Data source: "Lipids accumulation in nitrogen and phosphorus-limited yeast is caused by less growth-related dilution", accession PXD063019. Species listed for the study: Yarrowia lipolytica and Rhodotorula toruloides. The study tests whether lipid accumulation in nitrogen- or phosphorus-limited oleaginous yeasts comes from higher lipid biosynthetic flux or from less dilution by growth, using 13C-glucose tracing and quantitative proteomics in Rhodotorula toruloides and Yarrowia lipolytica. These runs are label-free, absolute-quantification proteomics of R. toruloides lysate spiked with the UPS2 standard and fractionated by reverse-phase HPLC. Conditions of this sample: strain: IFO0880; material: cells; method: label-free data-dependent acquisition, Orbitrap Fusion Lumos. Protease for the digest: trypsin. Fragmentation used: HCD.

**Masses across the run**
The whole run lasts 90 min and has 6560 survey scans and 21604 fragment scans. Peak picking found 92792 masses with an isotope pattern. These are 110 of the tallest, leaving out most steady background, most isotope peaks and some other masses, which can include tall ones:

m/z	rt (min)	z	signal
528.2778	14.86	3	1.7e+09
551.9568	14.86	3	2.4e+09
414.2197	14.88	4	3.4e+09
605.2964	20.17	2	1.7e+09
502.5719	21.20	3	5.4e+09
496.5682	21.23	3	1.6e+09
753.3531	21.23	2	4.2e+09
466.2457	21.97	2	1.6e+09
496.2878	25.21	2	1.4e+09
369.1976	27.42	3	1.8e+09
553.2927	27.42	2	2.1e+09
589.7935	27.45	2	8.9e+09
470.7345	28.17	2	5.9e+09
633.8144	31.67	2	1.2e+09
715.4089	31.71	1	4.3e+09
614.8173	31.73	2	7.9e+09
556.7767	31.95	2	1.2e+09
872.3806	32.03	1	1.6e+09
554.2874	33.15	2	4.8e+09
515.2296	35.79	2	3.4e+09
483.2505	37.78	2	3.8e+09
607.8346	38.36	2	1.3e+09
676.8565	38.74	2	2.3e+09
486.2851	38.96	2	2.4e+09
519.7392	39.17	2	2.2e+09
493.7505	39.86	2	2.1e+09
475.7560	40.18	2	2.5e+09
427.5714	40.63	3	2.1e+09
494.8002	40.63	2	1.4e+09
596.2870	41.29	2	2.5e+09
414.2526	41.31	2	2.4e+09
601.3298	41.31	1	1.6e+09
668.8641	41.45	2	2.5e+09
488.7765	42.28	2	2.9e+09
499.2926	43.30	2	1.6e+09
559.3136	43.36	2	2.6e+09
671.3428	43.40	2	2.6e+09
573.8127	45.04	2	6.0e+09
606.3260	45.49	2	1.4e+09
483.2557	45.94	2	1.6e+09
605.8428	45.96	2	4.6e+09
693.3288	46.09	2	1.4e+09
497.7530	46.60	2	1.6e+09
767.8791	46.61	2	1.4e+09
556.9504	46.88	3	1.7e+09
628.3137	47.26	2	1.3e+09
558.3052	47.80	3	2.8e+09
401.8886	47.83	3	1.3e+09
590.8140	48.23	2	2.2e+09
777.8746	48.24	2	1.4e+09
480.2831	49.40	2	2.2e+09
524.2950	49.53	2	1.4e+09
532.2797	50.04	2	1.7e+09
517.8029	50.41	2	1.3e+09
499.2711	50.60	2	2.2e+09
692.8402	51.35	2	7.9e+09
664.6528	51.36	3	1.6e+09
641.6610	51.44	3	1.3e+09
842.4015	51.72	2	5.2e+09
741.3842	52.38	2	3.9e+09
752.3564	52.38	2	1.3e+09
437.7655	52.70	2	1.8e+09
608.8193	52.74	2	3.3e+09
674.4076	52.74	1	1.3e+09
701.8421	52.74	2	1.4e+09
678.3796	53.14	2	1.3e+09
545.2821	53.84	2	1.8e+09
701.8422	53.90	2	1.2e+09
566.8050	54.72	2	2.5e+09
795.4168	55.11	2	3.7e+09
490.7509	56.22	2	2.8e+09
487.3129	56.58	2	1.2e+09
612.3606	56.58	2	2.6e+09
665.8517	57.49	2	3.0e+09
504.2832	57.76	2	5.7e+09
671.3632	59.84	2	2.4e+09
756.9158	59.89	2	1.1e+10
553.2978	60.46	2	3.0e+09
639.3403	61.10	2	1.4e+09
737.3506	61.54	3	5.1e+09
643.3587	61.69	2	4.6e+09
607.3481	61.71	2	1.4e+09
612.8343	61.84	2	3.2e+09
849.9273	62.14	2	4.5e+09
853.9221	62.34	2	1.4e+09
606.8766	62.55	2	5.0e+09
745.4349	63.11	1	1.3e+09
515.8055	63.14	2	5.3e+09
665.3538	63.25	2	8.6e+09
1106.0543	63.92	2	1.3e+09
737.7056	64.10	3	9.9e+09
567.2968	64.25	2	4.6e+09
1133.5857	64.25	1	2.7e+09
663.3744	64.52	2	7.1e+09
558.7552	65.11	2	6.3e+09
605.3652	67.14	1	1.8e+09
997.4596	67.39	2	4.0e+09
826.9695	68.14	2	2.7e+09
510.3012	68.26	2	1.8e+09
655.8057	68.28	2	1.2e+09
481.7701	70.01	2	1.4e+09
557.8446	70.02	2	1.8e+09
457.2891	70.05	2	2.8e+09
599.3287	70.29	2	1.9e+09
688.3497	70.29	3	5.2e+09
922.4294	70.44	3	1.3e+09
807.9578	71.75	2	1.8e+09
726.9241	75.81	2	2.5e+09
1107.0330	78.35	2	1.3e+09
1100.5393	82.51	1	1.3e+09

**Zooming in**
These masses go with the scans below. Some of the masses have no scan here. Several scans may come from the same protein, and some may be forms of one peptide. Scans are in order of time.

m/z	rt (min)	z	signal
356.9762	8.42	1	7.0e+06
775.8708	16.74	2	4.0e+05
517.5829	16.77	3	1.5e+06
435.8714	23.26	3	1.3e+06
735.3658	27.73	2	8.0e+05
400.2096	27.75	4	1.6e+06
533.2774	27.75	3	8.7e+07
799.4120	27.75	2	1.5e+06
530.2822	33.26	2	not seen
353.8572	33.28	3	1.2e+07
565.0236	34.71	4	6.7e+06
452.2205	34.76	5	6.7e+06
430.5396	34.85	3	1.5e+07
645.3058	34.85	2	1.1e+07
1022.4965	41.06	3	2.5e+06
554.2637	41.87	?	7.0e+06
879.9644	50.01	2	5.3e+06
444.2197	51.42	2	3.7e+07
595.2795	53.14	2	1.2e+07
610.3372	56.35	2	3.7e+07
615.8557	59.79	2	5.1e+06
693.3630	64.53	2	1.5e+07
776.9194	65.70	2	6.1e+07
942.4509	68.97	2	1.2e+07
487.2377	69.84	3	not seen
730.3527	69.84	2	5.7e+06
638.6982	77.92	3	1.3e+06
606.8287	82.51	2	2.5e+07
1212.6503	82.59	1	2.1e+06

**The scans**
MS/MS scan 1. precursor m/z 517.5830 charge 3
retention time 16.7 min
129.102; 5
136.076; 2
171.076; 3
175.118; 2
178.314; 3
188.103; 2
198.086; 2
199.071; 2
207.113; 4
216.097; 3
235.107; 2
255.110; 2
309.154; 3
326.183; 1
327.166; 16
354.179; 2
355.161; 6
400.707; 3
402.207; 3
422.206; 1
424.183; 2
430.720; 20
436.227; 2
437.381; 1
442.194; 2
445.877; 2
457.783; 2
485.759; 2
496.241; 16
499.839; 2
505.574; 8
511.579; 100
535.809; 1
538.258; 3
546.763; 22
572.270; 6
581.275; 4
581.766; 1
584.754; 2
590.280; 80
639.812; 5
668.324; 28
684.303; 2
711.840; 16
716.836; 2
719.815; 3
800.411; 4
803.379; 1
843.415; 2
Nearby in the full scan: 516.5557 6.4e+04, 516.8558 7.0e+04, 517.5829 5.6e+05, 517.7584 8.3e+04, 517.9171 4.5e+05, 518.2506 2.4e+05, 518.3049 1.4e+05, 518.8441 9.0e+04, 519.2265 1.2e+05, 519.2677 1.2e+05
Ranked matches:
1) QSGVSTMGPSSGSGRR	0.99
Protein: RHTO0S09e06326g1_1 (RHTO0S_09e06326g, A0A061B466)
Annotation:
ion	m/z
prec-H2O+++	511.579
y12++	590.280
y14++	668.324
y11++	546.763
y9++	430.720
y15++	711.840
y10++	496.241
b4-NH3	355.161
y13++	639.812
y12-H2O++	581.275
b2	216.097
y8++	402.207
b5-NH3	442.194
b2-H2O	198.086
a2	188.103
y1	175.118
b4-H2O	354.179
b2-NH3	199.071
b3-H2O	255.110
y12-NH3++	581.766
y9-NH3++	422.206

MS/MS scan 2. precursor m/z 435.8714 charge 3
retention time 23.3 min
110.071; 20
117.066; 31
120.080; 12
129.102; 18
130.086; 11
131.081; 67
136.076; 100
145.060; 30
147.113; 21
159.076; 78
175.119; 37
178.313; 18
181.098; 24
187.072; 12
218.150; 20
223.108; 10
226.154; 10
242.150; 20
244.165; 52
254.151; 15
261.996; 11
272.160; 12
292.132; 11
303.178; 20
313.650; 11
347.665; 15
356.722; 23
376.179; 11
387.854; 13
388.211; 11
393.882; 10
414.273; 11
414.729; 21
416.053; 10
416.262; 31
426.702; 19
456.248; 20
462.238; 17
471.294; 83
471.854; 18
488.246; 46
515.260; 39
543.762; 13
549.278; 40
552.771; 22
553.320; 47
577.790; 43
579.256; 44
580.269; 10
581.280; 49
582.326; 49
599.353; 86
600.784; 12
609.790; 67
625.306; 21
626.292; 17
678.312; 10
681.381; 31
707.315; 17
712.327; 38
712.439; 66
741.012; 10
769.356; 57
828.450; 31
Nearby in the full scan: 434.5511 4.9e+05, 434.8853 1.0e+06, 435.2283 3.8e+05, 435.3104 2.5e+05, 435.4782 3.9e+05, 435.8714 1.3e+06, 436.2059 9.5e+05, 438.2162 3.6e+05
Ranked matches:
1) SGGEM[+15.9949]FQHLQR	0.99
Protein: Protein kinase-like domain-containing protein (AAT19DRAFT_12236, A0A2T0AFN6)
Annotation:
ion	m/z
y10++	609.790
y9++	581.280
y4	553.320
y7++	488.246
y10-CH4SO++	577.790
y9-CH4SO++	549.278
y1	175.119
y5	681.381
a2	117.066
y6	828.450
y3	416.262
b2	145.060
y8++	552.771
y6++	414.729
y7-CH4SO++	456.248
y2	303.178
H immonium	110.071
y9+++	387.854
y8-H2O++	543.762
F immonium	120.080
y10-H2O++	600.784

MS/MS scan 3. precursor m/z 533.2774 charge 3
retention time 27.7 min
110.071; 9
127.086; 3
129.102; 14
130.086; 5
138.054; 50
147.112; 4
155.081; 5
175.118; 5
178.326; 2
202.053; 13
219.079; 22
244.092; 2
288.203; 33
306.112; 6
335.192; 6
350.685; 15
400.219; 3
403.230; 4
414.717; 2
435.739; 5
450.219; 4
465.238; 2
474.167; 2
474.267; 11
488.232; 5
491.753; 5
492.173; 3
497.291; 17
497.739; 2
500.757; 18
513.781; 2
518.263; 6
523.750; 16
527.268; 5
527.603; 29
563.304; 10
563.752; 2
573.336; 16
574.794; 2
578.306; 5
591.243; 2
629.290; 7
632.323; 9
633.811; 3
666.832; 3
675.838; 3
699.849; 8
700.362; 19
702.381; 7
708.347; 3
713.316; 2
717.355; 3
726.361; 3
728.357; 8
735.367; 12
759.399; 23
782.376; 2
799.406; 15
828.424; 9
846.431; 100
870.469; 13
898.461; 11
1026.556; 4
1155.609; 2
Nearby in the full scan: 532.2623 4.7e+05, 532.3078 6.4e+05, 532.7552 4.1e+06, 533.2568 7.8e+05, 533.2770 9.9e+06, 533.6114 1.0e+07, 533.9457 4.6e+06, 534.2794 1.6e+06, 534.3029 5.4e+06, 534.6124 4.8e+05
Ranked matches:
1) KADQEGVAVHLDSTK	0.99
Protein: Acyl-CoA N-acyltransferase (FGENESH: predicted gene_3.32, A0A0K3CAZ7)
Annotation:
ion	m/z
prec-NH3+++	527.603
y6	700.362
y6++	350.685
b8	799.406
y1-H2O	129.102
y8	870.469
y14++	735.367
b9	898.461
y5	563.304
b12++	632.323
H immonium	110.071
b7	728.357
y13++	699.849
b6	629.290
y3	335.192
b10++	518.263
y8++	435.739
prec-H2O+++	527.268
y11++	578.306
y1-NH3	130.086
y1	147.112
y10	1026.556
y4	450.219
b14++	726.361
b13++	675.838
b14-H2O++	717.355
y12-NH3++	633.811
b13-H2O++	666.832
y7++	400.219
y11	1155.609
b8-NH3	782.376
y10++	513.781

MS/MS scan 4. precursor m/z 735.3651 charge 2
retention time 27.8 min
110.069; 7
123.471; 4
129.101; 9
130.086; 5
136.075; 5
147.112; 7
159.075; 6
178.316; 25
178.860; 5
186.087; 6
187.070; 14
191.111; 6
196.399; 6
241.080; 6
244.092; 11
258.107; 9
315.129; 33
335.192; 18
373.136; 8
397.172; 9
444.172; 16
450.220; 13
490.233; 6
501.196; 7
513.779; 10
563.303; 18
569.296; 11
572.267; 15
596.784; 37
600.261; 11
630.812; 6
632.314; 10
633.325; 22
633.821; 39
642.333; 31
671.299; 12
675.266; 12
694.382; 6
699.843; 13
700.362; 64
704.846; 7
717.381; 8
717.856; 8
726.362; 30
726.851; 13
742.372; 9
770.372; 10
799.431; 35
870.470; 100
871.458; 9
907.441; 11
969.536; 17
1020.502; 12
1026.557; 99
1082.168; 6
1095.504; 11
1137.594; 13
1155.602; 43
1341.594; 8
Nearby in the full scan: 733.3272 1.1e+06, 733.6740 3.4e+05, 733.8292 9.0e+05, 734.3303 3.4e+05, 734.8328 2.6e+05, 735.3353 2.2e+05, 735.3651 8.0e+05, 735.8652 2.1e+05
Compared with scan 3, the neutral mass is about 128.09 Da lighter. Shared peaks include that scan's y4, y5, y6, y8, y10, y10++, y11 and y13++. Shifted by that mass: that scan's b6 to 501.196 (b5 here), b7 to 600.261 (b6 here), b8 to 671.299 (b7 here), b9 to 770.372 (b8 here).
Ranked matches:
1) ADQEGVAVHLDSTK	0.99
Protein: Acyl-CoA N-acyltransferase (FGENESH: predicted gene_3.32, A0A0K3CAZ7)
Annotation:
ion	m/z
y8	870.470
y10	1026.557
y6	700.362
y11	1155.602
y12-NH3++	633.821
y7	799.431
b3	315.129
y12++	642.333
prec-H2O++	726.362
y12-H2O++	633.325
y5	563.303
y3	335.192
y9	969.536
b4	444.172
a6	572.267
b2	187.070
y4	450.220
y13++	699.843
prec-NH3++	726.851
y11-H2O	1137.594
b10	1020.502
b7	671.299
int(DQ)	244.092
b6	600.261
y11-H2O++	569.296
b8	770.372
y10++	513.779
y1-H2O	129.101
int(QE)	258.107
a8	742.372
int(DQE)	373.136
H immonium	110.069
b5	501.196
y1	147.112
a2	159.075
y1-NH3	130.086

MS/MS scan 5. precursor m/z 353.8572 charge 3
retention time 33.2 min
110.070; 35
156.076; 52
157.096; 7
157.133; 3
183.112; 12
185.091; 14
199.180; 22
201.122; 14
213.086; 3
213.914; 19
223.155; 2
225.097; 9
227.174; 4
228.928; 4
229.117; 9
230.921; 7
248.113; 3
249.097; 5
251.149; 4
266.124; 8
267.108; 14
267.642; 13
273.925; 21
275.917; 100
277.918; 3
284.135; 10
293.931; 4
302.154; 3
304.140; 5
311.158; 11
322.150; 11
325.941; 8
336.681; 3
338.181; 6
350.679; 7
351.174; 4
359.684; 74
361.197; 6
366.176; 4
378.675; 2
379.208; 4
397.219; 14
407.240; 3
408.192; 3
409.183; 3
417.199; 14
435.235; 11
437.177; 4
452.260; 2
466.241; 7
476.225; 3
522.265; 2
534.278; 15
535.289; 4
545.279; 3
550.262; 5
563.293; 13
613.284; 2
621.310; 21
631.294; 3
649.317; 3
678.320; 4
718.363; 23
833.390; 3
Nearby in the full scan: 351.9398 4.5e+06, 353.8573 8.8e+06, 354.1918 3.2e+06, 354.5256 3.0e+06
Ranked matches:
1) ILDPSHIQH	0.99
Protein: BY PROTMAP: gi|472587357|gb|EMS24856.1| phosphoglycerate mutase [Rhodosporidium toruloides NP11] gi|647401286|emb|CDR47414.1| RHTO0S14e03422g1_1 [Rhodosporidium toruloides] (FGENESH: predicted gene_2.641, A0A0K3CEI9)
Annotation:
ion	m/z
y6++	359.684
y1	156.076
H immonium	110.070
y6	718.363
a2	199.180
y5	621.310
y4	534.278
y3	397.219
y2-NH3	267.108
y7++	417.199
int(PS)	185.091
int(LD-CO)	201.122
y4++	267.642
int(PSHIQ)	563.293
int(PSH)	322.150
y5++	311.158
int(PSHI)	435.235
y2	284.135
int(SH)	225.097
int(LD)	229.117
y2-H2O	266.124
y6-H2O++	350.679
int(PS-CO)	157.096
int(SHIQ)	466.241
int(SHI)	338.181
int(PSH-H2O)	304.140
y3-H2O	379.208
int(DPSH)	437.177
int(HI)	251.149
y6-NH3++	351.174
b2	227.174
y5-H2O++	302.154
y7-H2O++	408.192
int(DP)	213.086
y7	833.390
int(HI-CO)	223.155

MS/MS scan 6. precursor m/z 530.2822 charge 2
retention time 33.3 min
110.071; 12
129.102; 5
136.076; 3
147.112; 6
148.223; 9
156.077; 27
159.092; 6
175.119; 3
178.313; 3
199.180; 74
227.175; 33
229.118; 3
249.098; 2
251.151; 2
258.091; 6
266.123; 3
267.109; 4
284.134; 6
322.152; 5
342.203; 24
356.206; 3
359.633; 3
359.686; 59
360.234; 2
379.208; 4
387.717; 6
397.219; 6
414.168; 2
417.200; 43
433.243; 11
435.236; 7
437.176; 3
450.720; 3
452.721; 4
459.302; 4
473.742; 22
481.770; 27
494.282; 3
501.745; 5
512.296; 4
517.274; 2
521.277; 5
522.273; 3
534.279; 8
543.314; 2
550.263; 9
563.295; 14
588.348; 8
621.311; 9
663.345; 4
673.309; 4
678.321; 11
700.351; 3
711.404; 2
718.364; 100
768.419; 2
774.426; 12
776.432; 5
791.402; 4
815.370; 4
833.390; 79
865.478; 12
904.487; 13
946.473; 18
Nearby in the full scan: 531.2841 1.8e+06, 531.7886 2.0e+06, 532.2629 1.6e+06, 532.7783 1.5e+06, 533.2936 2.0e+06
The same neutral mass as scan 5, at another charge and at about the same time. Shared peaks include scan 5's y2, y3, y4, y5, y6, y6++, y7 and y7++.
Ranked matches:
1) ILDPSHIQH	0.99
Protein: BY PROTMAP: gi|472587357|gb|EMS24856.1| phosphoglycerate mutase [Rhodosporidium toruloides NP11] gi|647401286|emb|CDR47414.1| RHTO0S14e03422g1_1 [Rhodosporidium toruloides] (FGENESH: predicted gene_2.641, A0A0K3CEI9)
Annotation:
ion	m/z
y6	718.364
y7	833.390
a2	199.180
y6++	359.686
y7++	417.200
b2	227.175
y1	156.077
b3	342.203
y8++	473.742
y8	946.473
int(PSHIQ)	563.295
b8	904.487
H immonium	110.071
y5	621.311
y4	534.279
int(PSHI)	435.236
y2	284.134
y3	397.219
int(PSH)	322.152
prec-H2O++	521.277
b7	776.432
b6	663.345
y2-NH3	267.109
y3-H2O	379.208
int(LD)	229.118
y6-H2O	700.351
int(DPSH)	437.176
y2-H2O	266.123
int(HI)	251.151

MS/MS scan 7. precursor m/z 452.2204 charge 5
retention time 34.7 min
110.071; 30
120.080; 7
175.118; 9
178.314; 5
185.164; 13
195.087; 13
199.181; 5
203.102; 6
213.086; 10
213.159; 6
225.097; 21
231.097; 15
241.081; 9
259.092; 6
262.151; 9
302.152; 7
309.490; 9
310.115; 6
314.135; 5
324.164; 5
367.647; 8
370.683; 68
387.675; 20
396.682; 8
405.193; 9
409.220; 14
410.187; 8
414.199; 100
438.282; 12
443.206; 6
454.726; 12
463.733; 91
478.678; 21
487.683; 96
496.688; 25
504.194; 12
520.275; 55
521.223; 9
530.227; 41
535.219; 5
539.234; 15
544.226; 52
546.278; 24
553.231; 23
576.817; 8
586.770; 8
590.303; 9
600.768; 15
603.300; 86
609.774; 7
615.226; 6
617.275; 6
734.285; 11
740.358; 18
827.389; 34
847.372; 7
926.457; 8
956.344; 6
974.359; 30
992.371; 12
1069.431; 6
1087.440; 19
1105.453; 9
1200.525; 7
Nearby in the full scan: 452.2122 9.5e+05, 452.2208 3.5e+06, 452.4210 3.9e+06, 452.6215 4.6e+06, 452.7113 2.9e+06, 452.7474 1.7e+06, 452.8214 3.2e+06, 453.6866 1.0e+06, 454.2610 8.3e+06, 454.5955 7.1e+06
Ranked matches:
1) EETEGHHGDILIVSHGHFSR	0.99
Protein: BY PROTMAP: gi|472587357|gb|EMS24856.1| phosphoglycerate mutase [Rhodosporidium toruloides NP11] gi|647401286|emb|CDR47414.1| RHTO0S14e03422g1_1 [Rhodosporidium toruloides] (FGENESH: predicted gene_2.641, A0A0K3CEI9)
Annotation:
ion	m/z
y7++	414.199
b9-H2O++	487.683
y8++	463.733
y5	603.300
y6++	370.683
y9++	520.275
b10-H2O++	544.226
y7	827.389
b9-H2O	974.359
H immonium	110.071
b9++	496.688
y4	546.278
b10++	553.231
int(SH)	225.097
b10-H2O	1087.440
y6	740.358
a2	231.097
b11-H2O++	600.768
y3	409.220
int(GH)	195.087
int(IV-CO)	185.164
b9	992.371
y8-H2O++	454.726
y16+++	590.303
b10	1105.453
y1	175.118
b2-H2O	241.081
y2	262.151
y7-H2O++	405.193
y8+++	309.490
y10++	576.817
y8	926.457
b11-H2O	1200.525
F immonium	120.080
b11++	609.774
y5++	302.152
int(HGD)	310.115
b2	259.092
int(IV)	213.159
int(VSH)	324.164

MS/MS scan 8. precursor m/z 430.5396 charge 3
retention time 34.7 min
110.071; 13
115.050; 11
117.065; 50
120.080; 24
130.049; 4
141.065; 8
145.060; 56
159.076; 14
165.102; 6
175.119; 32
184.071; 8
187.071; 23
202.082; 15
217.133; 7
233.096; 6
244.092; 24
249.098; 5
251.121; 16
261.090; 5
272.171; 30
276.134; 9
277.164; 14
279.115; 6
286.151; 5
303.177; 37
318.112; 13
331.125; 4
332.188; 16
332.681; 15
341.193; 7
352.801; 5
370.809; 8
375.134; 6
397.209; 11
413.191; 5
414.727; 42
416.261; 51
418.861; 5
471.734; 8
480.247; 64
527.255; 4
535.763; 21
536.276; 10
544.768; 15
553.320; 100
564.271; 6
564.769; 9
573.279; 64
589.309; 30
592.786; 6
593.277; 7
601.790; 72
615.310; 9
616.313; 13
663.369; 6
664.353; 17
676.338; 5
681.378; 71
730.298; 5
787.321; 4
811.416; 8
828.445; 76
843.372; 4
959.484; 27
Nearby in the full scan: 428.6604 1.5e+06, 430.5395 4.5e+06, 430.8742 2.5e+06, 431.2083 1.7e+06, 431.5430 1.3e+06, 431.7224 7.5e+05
Compared with scan 2, this peptide measures about 16.00 Da lighter. Shared peaks include scan 2's b2, y1, y2, y3, y4, y5, y6 and y6++. Shifted by that mass, divided by the ion's charge: that scan's y7++ to 480.247, y8++ to 544.768, y9++ to 573.279, y10++ to 601.790.
Ranked matches:
1) SGGEMFQHLQR	0.99
Protein: Protein kinase-like domain-containing protein (AAT19DRAFT_12236, A0A2T0AFN6)
Annotation:
ion	m/z
y4	553.320
y6	828.445
y10++	601.790
y5	681.378
y9++	573.279
y7++	480.247
b2	145.060
y3	416.261
a2	117.065
y6++	414.727
y2	303.177
y1	175.119
y7	959.484
int(GGE)	244.092
F immonium	120.080
int(GE)	187.071
y8-H2O++	535.763
y5-NH3	664.353
int(MF-CO)	251.121
y8++	544.768
y5-NH3++	332.681
b3	202.082
int(GE-CO)	159.076
y4++	277.164
H immonium	110.071
int(GEM)	318.112
int(GG)	115.050
y9-NH3++	564.769
int(FQ)	276.134
y6-NH3	811.416
y7-NH3++	471.734
b3-H2O	184.071
y5++	341.193
y10-NH3++	593.277
int(GGEM)	375.134
y10-H2O++	592.786
int(MF)	279.115
int(EM-CO)	233.096
y9-H2O++	564.271
int(FQH)	413.191
int(EM)	261.090
y2-NH3	286.151
b4	331.125

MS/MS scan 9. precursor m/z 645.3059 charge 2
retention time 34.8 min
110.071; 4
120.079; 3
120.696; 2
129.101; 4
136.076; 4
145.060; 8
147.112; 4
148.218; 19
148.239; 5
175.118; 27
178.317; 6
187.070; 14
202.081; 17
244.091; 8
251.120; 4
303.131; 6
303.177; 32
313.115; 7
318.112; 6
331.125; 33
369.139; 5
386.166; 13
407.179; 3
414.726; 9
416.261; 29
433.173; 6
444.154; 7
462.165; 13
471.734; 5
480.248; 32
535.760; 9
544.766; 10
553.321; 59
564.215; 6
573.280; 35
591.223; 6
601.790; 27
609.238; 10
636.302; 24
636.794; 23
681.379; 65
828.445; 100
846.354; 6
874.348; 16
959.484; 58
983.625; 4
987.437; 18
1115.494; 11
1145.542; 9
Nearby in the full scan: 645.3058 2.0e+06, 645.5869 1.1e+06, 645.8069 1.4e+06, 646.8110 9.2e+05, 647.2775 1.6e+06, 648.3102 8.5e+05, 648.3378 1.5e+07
The same neutral mass as scan 8, in a different charge state and at about the same time. Recurring here: scan 8's y5, y6, y6++, y7, y7++, y8++, y9++ and y10++.
Ranked matches:
1) SGGEMFQHLQR	0.99
Protein: Protein kinase-like domain-containing protein (AAT19DRAFT_12236, A0A2T0AFN6)
Annotation:
ion	m/z
y6	828.445
y5	681.379
y4	553.321
y7	959.484
y9++	573.280
b4	331.125
y2	303.177
y7++	480.248
y3	416.261
y1	175.118
y10++	601.790
prec-H2O++	636.302
prec-NH3++	636.794
b9	987.437
b3	202.081
b8	874.348
int(GE)	187.070
b5	462.165
b10	1115.494
b6	609.238
y8++	544.766
y9	1145.542
y6++	414.726
y8-H2O++	535.760
b2	145.060
int(GGE)	244.091
b4-H2O	313.115
b5-H2O	444.154
a8	846.354
int(GEM)	318.112
b6-H2O	591.223
a4	303.131
y7-NH3++	471.734
H immonium	110.071
F immonium	120.079

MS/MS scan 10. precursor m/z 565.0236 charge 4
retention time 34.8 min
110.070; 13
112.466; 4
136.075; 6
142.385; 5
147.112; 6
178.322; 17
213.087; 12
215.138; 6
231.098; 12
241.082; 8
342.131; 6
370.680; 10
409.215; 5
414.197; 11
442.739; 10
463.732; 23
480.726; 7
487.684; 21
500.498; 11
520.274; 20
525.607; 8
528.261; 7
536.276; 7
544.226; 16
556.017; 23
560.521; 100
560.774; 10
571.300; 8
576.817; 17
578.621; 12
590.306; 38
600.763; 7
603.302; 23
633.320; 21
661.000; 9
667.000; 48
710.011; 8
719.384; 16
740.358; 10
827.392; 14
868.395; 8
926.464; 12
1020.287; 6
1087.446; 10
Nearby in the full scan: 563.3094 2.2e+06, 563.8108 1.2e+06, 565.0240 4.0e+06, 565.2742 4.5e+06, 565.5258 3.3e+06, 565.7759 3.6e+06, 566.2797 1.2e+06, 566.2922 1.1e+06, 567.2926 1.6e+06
Same neutral mass as scan 7, in a different charge state and at about the same time. The peaks in common include scan 7's y6++, y7, y7++, y8, y8++, y9++, y10++ and y16+++.
Ranked matches:
1) EETEGHHGDILIVSHGHFSR	0.99
Protein: BY PROTMAP: gi|472587357|gb|EMS24856.1| phosphoglycerate mutase [Rhodosporidium toruloides NP11] gi|647401286|emb|CDR47414.1| RHTO0S14e03422g1_1 [Rhodosporidium toruloides] (FGENESH: predicted gene_2.641, A0A0K3CEI9)
Annotation:
ion	m/z
prec-H2O++++	560.521
y18+++	667.000
y16+++	590.306
y8++	463.732
y5	603.302
b9-H2O++	487.684
y17+++	633.320
y9++	520.274
y10++	576.817
b10-H2O++	544.226
y13++	719.384
y7	827.392
H immonium	110.070
a2	231.098
y8	926.464
y7++	414.197
y6	740.358
prec-NH3++++	560.774
b10-H2O	1087.446
y6++	370.680
b2-H2O	241.082
y15+++	571.300
y14+++	525.607
y19+++	710.011
b11-H2O++	600.763
y4-H2O	528.261
b6++	342.131
y3	409.215

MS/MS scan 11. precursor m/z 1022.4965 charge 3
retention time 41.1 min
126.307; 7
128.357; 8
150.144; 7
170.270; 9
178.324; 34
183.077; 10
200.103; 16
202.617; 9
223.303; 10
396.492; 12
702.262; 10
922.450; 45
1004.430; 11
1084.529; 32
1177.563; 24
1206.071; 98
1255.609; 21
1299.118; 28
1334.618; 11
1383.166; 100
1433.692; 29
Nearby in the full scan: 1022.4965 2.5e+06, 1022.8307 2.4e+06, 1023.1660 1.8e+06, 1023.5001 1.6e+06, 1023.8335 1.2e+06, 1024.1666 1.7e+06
Ranked matches:
1) AQTPASVGWGSAQGARPSSPAQAGPSTPSNSR	0.60
Protein: Tethering factor for nuclear proteasome STS1 (FGENESH: predicted gene_5.24, A0A0K3CCH6), if the peptide is right
Annotation:
ion	m/z
y29++	1383.166
y25++	1206.071
y29+++	922.450
y23++	1084.529
y30++	1433.692
y27++	1299.118
y24++	1177.563
y26++	1255.609
b2	200.103
b2-NH3	183.077

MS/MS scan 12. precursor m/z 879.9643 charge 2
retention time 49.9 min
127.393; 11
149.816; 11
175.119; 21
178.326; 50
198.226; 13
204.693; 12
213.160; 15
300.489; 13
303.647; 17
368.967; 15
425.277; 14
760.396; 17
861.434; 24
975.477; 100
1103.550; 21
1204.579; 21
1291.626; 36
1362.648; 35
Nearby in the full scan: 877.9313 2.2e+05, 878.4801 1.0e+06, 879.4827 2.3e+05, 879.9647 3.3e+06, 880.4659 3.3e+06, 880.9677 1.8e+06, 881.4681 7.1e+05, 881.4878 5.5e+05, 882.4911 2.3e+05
Ranked matches:
1) VLLAASTQPTGDTIESR	0.90
Protein: Armadillo-type fold (AAT19DRAFT_15837, A0A2T0A4Y7)
Annotation:
ion	m/z
y9	975.477
y12	1291.626
y13	1362.648
y11	1204.579
y10	1103.550
y1	175.119
b2	213.160

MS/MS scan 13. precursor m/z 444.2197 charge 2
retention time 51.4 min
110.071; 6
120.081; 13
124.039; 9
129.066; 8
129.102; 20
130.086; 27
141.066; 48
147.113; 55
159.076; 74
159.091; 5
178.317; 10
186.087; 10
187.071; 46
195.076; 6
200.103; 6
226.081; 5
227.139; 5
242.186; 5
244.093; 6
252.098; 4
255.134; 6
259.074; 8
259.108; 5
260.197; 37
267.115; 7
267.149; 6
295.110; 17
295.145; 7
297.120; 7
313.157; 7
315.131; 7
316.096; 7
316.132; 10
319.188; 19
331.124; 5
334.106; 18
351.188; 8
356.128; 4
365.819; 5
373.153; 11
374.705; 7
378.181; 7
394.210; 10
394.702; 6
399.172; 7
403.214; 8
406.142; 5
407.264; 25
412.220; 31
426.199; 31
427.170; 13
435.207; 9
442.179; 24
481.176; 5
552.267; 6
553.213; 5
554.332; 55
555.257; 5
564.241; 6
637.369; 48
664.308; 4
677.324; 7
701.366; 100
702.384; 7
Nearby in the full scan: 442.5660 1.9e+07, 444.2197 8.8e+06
Ranked matches:
1) GEM[+15.9949]FFLK	0.98
Protein: Acyl-CoA N-acyltransferase (FGENESH: predicted gene_3.32, A0A0K3CAZ7)
Annotation:
ion	m/z
y5	701.366
a2	159.076
y4	554.332
y1	147.113
y5-CH4SO	637.369
b2	187.071
y2	260.197
prec-CH4SO++	412.220
y1-NH3	130.086
y3	407.264
int(M[+15.9949]FF)	442.179
y1-H2O	129.102
y5-CH4SO++	319.188
b3	334.106
int(M[+15.9949]F)	295.110
F immonium	120.081
y5++	351.188
int(M[+15.9949]F-CO)	267.115
int(FF)	295.145
b6-CH4SO	677.324
b3-H2O	316.096
b5-CH4SO	564.241
int(FF-CO)	267.149
b4	481.176
y2-H2O	242.186

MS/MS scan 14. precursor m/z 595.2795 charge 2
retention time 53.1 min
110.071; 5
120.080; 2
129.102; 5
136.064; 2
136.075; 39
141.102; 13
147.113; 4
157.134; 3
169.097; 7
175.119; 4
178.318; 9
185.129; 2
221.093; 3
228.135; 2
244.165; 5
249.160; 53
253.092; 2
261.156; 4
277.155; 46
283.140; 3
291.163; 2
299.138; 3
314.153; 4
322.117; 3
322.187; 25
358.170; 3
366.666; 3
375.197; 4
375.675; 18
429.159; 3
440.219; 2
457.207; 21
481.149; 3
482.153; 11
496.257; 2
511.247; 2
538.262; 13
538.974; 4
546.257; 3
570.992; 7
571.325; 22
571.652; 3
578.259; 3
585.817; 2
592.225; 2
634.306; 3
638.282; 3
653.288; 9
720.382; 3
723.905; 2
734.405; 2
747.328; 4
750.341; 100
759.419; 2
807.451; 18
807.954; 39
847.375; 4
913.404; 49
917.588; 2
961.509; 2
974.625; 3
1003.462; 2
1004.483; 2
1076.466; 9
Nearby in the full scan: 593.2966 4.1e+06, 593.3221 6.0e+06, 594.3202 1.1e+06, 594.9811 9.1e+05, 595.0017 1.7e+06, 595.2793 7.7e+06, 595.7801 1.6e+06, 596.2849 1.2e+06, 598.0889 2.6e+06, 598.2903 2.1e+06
Ranked matches:
1) LYYPDTDFR	0.99
Protein: Histidinol-phosphatase (AAT19DRAFT_10206, A0A2T0A001)
Annotation:
ion	m/z
y6	750.341
a2	249.160
y7	913.404
b2	277.155
Y immonium	136.075
y2	322.187
y7++	457.207
y6++	375.675
y4	538.262
y8	1076.466
y5	653.288
y1	175.119
int(PDTD)	429.159
y6-H2O++	366.666
b3	440.219
F immonium	120.080

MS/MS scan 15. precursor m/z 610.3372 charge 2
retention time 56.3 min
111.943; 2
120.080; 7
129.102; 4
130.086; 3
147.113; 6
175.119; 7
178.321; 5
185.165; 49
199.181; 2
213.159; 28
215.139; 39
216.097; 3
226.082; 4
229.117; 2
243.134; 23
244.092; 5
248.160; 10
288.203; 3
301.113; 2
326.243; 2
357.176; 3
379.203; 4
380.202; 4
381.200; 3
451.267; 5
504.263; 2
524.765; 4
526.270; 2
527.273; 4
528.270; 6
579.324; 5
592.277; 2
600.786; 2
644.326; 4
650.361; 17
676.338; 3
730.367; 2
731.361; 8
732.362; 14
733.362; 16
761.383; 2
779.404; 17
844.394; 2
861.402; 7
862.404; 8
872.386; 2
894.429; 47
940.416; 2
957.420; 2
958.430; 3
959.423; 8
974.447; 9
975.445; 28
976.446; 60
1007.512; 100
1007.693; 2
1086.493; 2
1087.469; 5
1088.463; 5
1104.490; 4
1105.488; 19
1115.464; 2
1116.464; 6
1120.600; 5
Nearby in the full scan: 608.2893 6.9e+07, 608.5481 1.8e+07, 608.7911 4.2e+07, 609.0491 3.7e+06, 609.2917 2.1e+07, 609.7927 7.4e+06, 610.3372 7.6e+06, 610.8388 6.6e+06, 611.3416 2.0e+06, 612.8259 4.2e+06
Ranked matches:
1) VILDEAQYIR	0.99
Protein: BY PROTMAP: gi|472586964|gb|EMS24463.1| SWI/SNF family DNA-dependent ATPase Ris1 [Rhodosporidium toruloides NP11] gi|647394852|emb|CDR36086.1| RHTO0S01e13960g1_1 [Rhodosporidium toruloides] (FGENESH: predicted gene_2.294, A0A0K3C6G7)
Annotation:
ion	m/z
y8	1007.512
a2	185.165
y7	894.429
b2	213.159
y6	779.404
y5	650.361
y1	175.119
y4	579.324
y3	451.267
y9	1120.600
y6-H2O++	381.200
y2	288.203
y8++	504.263
int(LD)	229.117
b3	326.243

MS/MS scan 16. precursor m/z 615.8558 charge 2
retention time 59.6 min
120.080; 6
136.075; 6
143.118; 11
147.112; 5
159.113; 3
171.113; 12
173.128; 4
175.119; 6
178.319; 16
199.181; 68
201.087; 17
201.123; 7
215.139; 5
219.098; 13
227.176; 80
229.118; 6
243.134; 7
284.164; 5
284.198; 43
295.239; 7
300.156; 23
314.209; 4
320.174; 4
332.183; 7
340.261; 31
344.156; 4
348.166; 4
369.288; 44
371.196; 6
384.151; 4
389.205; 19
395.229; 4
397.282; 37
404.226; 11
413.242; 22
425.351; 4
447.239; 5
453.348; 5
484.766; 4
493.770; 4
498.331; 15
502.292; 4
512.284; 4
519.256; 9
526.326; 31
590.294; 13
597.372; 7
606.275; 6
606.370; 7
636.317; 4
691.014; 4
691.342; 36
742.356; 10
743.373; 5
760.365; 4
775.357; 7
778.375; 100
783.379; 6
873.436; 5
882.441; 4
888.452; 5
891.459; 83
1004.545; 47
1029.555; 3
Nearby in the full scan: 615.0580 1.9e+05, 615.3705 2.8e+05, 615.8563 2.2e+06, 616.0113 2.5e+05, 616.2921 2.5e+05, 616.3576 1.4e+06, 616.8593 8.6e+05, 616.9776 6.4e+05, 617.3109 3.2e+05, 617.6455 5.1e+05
Ranked matches:
1) LLILSTADASAR	0.99
Protein: Lon protease homolog (FGENESH: predicted gene_13.160, A0A0K3CLE1)
Annotation:
ion	m/z
y8	778.375
y9	891.459
b2	227.176
a2	199.181
y10	1004.545
y7	691.342
b3	340.261
y6	590.294
y4	404.226
y5	519.256
y1	175.119
b4	453.348
y10-H2O++	493.770
a4	425.351
int(ILS)	314.209
y8-H2O	760.365

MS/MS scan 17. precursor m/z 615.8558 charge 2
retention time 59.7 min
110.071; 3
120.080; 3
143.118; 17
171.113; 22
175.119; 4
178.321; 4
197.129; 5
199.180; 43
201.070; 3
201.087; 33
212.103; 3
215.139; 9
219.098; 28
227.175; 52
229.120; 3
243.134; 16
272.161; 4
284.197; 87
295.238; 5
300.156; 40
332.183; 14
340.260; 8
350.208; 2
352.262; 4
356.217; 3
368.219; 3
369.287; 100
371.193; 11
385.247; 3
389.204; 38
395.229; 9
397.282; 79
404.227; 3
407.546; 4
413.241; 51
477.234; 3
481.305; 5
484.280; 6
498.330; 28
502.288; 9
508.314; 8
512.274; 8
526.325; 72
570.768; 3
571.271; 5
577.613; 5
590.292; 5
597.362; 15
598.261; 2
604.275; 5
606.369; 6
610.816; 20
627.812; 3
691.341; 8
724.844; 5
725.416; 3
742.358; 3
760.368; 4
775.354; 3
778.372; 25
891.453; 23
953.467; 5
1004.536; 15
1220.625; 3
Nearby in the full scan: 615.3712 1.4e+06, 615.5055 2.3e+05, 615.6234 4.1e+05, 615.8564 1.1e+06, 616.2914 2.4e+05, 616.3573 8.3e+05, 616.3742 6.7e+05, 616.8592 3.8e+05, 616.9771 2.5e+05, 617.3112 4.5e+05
Same precursor as scan 16 and at about the same time. Recurring here: scan 16's b3, y1, y4, y6, y7, y8, y9 and y10.
Ranked matches:
1) LLILSTADASAR	0.99
Protein: Lon protease homolog (FGENESH: predicted gene_13.160, A0A0K3CLE1)
Annotation:
ion	m/z
b2	227.175
a2	199.180
y8	778.372
y9	891.453
y10	1004.536
b3	340.260
y7	691.341
y6	590.292
y8-H2O	760.368
y1	175.119
y4	404.227

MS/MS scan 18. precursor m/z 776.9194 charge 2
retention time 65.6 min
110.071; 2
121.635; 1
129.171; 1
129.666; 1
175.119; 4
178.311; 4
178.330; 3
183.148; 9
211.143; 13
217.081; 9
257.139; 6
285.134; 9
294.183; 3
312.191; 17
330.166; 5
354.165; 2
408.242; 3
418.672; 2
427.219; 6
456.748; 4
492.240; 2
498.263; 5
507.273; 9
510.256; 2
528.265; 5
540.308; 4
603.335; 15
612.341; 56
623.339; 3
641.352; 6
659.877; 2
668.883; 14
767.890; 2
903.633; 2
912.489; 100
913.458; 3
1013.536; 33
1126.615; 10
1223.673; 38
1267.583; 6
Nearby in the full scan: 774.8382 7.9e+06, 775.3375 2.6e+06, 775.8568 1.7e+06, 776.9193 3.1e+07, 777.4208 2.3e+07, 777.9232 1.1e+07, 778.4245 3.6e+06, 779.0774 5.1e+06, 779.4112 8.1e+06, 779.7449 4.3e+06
Ranked matches:
1) TDLPLTPNGENIIR	0.90
Protein: BY PROTMAP: gi|472587357|gb|EMS24856.1| phosphoglycerate mutase [Rhodosporidium toruloides NP11] gi|647401286|emb|CDR47414.1| RHTO0S14e03422g1_1 [Rhodosporidium toruloides] (FGENESH: predicted gene_2.641, A0A0K3CEI9)
Annotation:
ion	m/z
y8	912.489
y11++	612.341
y11	1223.673
y9	1013.536
int(PLT)	312.191
y11-H2O++	603.335
y12++	668.883
int(LP)	211.143
y10	1126.615
y9++	507.273
b2	217.081
int(LP-CO)	183.148
b6	641.352
b4	427.219
b3	330.166
y9-H2O++	498.263
y1	175.119
y8++	456.748
b5	540.308
int(PLT-H2O)	294.183
b6-H2O	623.339
y12-H2O++	659.877

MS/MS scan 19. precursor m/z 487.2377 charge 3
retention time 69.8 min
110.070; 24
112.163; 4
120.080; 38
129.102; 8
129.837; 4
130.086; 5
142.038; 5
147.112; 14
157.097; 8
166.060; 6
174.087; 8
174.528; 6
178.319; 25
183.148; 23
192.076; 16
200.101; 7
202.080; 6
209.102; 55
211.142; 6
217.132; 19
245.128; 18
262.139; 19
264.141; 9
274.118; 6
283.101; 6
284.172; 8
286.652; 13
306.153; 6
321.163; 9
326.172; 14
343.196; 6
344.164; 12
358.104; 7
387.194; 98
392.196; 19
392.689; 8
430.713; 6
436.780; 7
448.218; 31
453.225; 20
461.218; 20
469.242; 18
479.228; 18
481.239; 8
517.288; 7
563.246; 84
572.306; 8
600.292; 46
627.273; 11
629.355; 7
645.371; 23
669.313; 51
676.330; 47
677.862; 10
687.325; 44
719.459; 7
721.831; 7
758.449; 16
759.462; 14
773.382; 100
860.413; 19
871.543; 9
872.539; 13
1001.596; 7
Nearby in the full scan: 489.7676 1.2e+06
Ranked matches:
1) AHPFFSPIDWDK	0.99
Protein: Protein kinase-like domain-containing protein (AAT19DRAFT_12236, A0A2T0AFN6)
Annotation:
ion	m/z
y6	773.382
y6++	387.194
y4	563.246
b2	209.102
b6-H2O	669.313
y5	676.330
b5	600.292
b6	687.325
F immonium	120.080
y3	448.218
H immonium	110.070
int(PI-CO)	183.148
b4	453.225
y2	262.139
int(PF-CO)	217.132
int(PFF)	392.196
y7	860.413
int(PFFS)	479.228
int(PF)	245.128
int(PID)	326.172
y1	147.112
b6++	344.164
int(PIDWD)	627.273
b7++	392.689
y1-H2O	129.102
prec-H2O+++	481.239
y7++	430.713
b3	306.153
int(PI)	211.142
y1-NH3	130.086

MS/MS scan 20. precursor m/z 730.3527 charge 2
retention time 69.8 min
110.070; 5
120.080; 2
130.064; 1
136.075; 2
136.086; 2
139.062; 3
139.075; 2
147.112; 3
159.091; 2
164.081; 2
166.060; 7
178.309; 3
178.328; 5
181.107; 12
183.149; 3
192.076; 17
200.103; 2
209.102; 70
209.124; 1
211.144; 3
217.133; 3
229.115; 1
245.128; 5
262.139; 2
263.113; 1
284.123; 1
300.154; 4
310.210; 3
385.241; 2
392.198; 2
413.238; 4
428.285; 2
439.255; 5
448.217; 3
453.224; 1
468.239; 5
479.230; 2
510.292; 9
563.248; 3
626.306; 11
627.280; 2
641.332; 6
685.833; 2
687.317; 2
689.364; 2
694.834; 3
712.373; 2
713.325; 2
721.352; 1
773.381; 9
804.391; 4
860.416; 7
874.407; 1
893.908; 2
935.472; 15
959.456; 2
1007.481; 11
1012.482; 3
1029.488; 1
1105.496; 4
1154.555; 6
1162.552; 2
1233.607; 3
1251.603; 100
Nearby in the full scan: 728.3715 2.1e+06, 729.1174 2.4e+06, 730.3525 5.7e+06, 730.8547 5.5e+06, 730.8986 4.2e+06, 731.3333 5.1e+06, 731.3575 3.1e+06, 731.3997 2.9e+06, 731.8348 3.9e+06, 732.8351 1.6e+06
The same neutral mass as scan 19, at another charge and at about the same time. Shared peaks include scan 19's b4, b6, y1, y2, y3, y4, y6 and y7.
Ranked matches:
1) AHPFFSPIDWDK	0.99
Protein: Protein kinase-like domain-containing protein (AAT19DRAFT_12236, A0A2T0AFN6)
Annotation:
ion	m/z
y10	1251.603
b2	209.102
a2	181.107
y10++	626.306
y8	1007.481
y6	773.381
y7	860.416
y9	1154.555
H immonium	110.070
int(PF)	245.128
y3	448.217
int(PF-CO)	217.133
y4	563.248
int(PI-CO)	183.149
y11++	694.834
b9	1012.482
y1	147.112
int(PI)	211.144
int(PIDWD)	627.280
int(PFFS)	479.230
int(PFF)	392.198
int(PFFSPI)	689.364
y11-H2O++	685.833
W immonium	159.091
b6	687.317
y2	262.139
F immonium	120.080
prec-H2O++	721.352
b4	453.224
int(ID)	229.115

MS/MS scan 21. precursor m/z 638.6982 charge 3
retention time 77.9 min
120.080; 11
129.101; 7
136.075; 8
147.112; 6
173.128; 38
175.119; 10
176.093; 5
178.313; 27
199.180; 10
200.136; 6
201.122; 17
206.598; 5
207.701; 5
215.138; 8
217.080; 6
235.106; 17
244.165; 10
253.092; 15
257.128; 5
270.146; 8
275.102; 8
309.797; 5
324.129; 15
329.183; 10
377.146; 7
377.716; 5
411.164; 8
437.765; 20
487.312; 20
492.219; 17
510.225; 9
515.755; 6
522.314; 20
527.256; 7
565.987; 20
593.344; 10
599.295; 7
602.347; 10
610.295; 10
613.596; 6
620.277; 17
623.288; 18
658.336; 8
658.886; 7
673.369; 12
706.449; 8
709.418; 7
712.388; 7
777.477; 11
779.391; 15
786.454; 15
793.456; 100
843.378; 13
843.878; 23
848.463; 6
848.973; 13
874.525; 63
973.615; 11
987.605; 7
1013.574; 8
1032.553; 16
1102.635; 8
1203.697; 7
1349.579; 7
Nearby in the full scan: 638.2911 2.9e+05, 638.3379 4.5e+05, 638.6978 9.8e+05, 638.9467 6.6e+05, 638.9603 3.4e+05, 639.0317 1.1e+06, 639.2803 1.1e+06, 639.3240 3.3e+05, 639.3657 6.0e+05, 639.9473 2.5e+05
Ranked matches:
1) SIQPATLTDLPALAPIHR	0.99
Protein: Acyl-CoA N-acyltransferase (FGENESH: predicted gene_3.32, A0A0K3CAZ7)
Annotation:
ion	m/z
y15++	793.456
y8	874.525
a2	173.128
y8++	437.765
y4	522.314
b2	201.122
y16-NH3++	848.973
y7	777.477
y1	175.119
b3	329.183
y5	593.344
y11++	602.347
int(PAT)	270.146
y10	1102.635
y6	706.449
int(TL)	215.138
y12++	658.886
y13++	709.418
y11	1203.697
y9	987.605
int(TD)	217.080

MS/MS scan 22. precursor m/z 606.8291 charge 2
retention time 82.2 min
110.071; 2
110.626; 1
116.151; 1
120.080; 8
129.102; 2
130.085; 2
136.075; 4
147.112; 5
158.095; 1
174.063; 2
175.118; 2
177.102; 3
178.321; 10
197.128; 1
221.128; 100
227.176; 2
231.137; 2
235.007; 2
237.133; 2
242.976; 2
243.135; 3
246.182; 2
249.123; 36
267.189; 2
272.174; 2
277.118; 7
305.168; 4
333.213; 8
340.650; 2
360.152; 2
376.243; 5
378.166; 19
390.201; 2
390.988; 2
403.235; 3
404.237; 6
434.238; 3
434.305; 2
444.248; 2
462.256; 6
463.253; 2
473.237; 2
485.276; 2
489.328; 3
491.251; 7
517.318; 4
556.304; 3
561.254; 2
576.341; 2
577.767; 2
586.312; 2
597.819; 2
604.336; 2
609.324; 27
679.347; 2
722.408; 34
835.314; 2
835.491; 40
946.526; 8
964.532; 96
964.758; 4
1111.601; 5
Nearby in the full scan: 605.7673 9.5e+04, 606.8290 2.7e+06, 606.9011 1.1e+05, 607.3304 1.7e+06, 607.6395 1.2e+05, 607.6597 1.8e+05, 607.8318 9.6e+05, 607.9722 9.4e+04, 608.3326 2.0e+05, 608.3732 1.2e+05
Ranked matches:
1) TFELLFESVK	0.99
Protein: BY PROTMAP: gi|472587357|gb|EMS24856.1| phosphoglycerate mutase [Rhodosporidium toruloides NP11] gi|647401286|emb|CDR47414.1| RHTO0S14e03422g1_1 [Rhodosporidium toruloides] (FGENESH: predicted gene_2.641, A0A0K3CEI9)
Annotation:
ion	m/z
a2	221.128
y8	964.532
y7	835.491
b2	249.123
y6	722.408
y5	609.324
b3	378.166
F immonium	120.080
y3	333.213
y8-H2O	946.526
int(FE)	277.118
b4	491.251
y4	462.256
y9	1111.601
y1	147.112
y5++	305.168
y9++	556.304
int(EL)	243.135
b3-H2O	360.152
b5	604.336
prec-H2O++	597.819
int(LL)	227.176
b4-H2O	473.237
a4	463.253
y4-H2O	444.248
y1-H2O	129.102
int(FEL)	390.201
a5	576.341
y2	246.182
y1-NH3	130.085

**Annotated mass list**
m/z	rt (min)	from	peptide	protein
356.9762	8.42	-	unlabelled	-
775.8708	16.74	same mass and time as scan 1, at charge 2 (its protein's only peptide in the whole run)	QSGVSTMGPSSGSGRR	RHTO0S09e06326g1_1 (A0A061B466) (rests on one peptide)
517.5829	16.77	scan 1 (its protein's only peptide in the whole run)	QSGVSTMGPSSGSGRR	RHTO0S09e06326g1_1 (A0A061B466) (rests on one peptide)
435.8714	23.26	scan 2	SGGEM[+15.9949]FQHLQR	Protein kinase-like domain-containing protein (A0A2T0AFN6)
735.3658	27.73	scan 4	ADQEGVAVHLDSTK	Acyl-CoA N-acyltransferase (A0A0K3CAZ7)
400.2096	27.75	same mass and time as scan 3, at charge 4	KADQEGVAVHLDSTK	Acyl-CoA N-acyltransferase (A0A0K3CAZ7)
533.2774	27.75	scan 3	KADQEGVAVHLDSTK	Acyl-CoA N-acyltransferase (A0A0K3CAZ7)
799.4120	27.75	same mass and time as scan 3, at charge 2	KADQEGVAVHLDSTK	Acyl-CoA N-acyltransferase (A0A0K3CAZ7)
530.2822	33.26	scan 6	ILDPSHIQH	BY PROTMAP: gi|472587357|gb|EMS24856.1| phosphoglycerate mutase [Rhodosporidium toruloides NP11] gi|647401286|emb|CDR47414.1| RHTO0S14e03422g1_1 [Rhodosporidium toruloides] (A0A0K3CEI9)
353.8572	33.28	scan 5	ILDPSHIQH	BY PROTMAP: gi|472587357|gb|EMS24856.1| phosphoglycerate mutase [Rhodosporidium toruloides NP11] gi|647401286|emb|CDR47414.1| RHTO0S14e03422g1_1 [Rhodosporidium toruloides] (A0A0K3CEI9)
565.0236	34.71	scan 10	EETEGHHGDILIVSHGHFSR	BY PROTMAP: gi|472587357|gb|EMS24856.1| phosphoglycerate mutase [Rhodosporidium toruloides NP11] gi|647401286|emb|CDR47414.1| RHTO0S14e03422g1_1 [Rhodosporidium toruloides] (A0A0K3CEI9)
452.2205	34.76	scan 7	EETEGHHGDILIVSHGHFSR	BY PROTMAP: gi|472587357|gb|EMS24856.1| phosphoglycerate mutase [Rhodosporidium toruloides NP11] gi|647401286|emb|CDR47414.1| RHTO0S14e03422g1_1 [Rhodosporidium toruloides] (A0A0K3CEI9)
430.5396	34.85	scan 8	SGGEMFQHLQR	Protein kinase-like domain-containing protein (A0A2T0AFN6)
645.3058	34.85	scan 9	SGGEMFQHLQR	Protein kinase-like domain-containing protein (A0A2T0AFN6)
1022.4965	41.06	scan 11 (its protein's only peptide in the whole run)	AQTPASVGWGSAQGARPSSPAQAGPSTPSNSR (uncertain)	Tethering factor for nuclear proteasome STS1 (A0A0K3CCH6), if the peptide is right (rests on one peptide)
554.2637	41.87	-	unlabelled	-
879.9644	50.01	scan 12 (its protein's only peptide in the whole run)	VLLAASTQPTGDTIESR	Armadillo-type fold (A0A2T0A4Y7) (rests on one peptide)
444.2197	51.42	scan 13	GEM[+15.9949]FFLK	Acyl-CoA N-acyltransferase (A0A0K3CAZ7)
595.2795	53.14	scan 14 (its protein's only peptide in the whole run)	LYYPDTDFR	Histidinol-phosphatase (A0A2T0A001) (rests on one peptide)
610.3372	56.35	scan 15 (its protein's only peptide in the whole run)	VILDEAQYIR	BY PROTMAP: gi|472586964|gb|EMS24463.1| SWI/SNF family DNA-dependent ATPase Ris1 [Rhodosporidium toruloides NP11] gi|647394852|emb|CDR36086.1| RHTO0S01e13960g1_1 [Rhodosporidium toruloides] (A0A0K3C6G7) (rests on one peptide)
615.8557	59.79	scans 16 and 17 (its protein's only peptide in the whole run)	LLILSTADASAR	Lon protease homolog (A0A0K3CLE1) (rests on one peptide)
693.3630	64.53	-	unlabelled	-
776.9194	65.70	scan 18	TDLPLTPNGENIIR	BY PROTMAP: gi|472587357|gb|EMS24856.1| phosphoglycerate mutase [Rhodosporidium toruloides NP11] gi|647401286|emb|CDR47414.1| RHTO0S14e03422g1_1 [Rhodosporidium toruloides] (A0A0K3CEI9)
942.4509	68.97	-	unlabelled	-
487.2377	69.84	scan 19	AHPFFSPIDWDK	Protein kinase-like domain-containing protein (A0A2T0AFN6)
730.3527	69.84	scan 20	AHPFFSPIDWDK	Protein kinase-like domain-containing protein (A0A2T0AFN6)
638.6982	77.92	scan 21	SIQPATLTDLPALAPIHR	Acyl-CoA N-acyltransferase (A0A0K3CAZ7)
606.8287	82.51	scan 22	TFELLFESVK	BY PROTMAP: gi|472587357|gb|EMS24856.1| phosphoglycerate mutase [Rhodosporidium toruloides NP11] gi|647401286|emb|CDR47414.1| RHTO0S14e03422g1_1 [Rhodosporidium toruloides] (A0A0K3CEI9)
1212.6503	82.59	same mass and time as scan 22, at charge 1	TFELLFESVK	BY PROTMAP: gi|472587357|gb|EMS24856.1| phosphoglycerate mutase [Rhodosporidium toruloides NP11] gi|647401286|emb|CDR47414.1| RHTO0S14e03422g1_1 [Rhodosporidium toruloides] (A0A0K3CEI9)

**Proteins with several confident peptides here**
- Scans 2, 8, 9, 19 and 20: 2 peptides of Protein kinase-like domain-containing protein (AAT19DRAFT_12236, A0A2T0AFN6). These scans cover residues 513-523 and 687-698 of its 842 residues.
- Scans 3, 4, 13 and 21: 4 peptides of Acyl-CoA N-acyltransferase (FGENESH: predicted gene_3.32, A0A0K3CAZ7). These scans cover residues 56-62, 150-164 and 201-218 of its 402 residues.
- Scans 5, 6, 7, 10, 18 and 22: 4 peptides of BY PROTMAP: gi|472587357|gb|EMS24856.1| phosphoglycerate mutase [Rhodosporidium toruloides NP11] gi|647401286|emb|CDR47414.1| RHTO0S14e03422g1_1 [Rhodosporidium toruloides] (FGENESH: predicted gene_2.641, A0A0K3CEI9). These scans cover residues 39-52, 64-72, 84-93 and 168-187 of its 236 residues.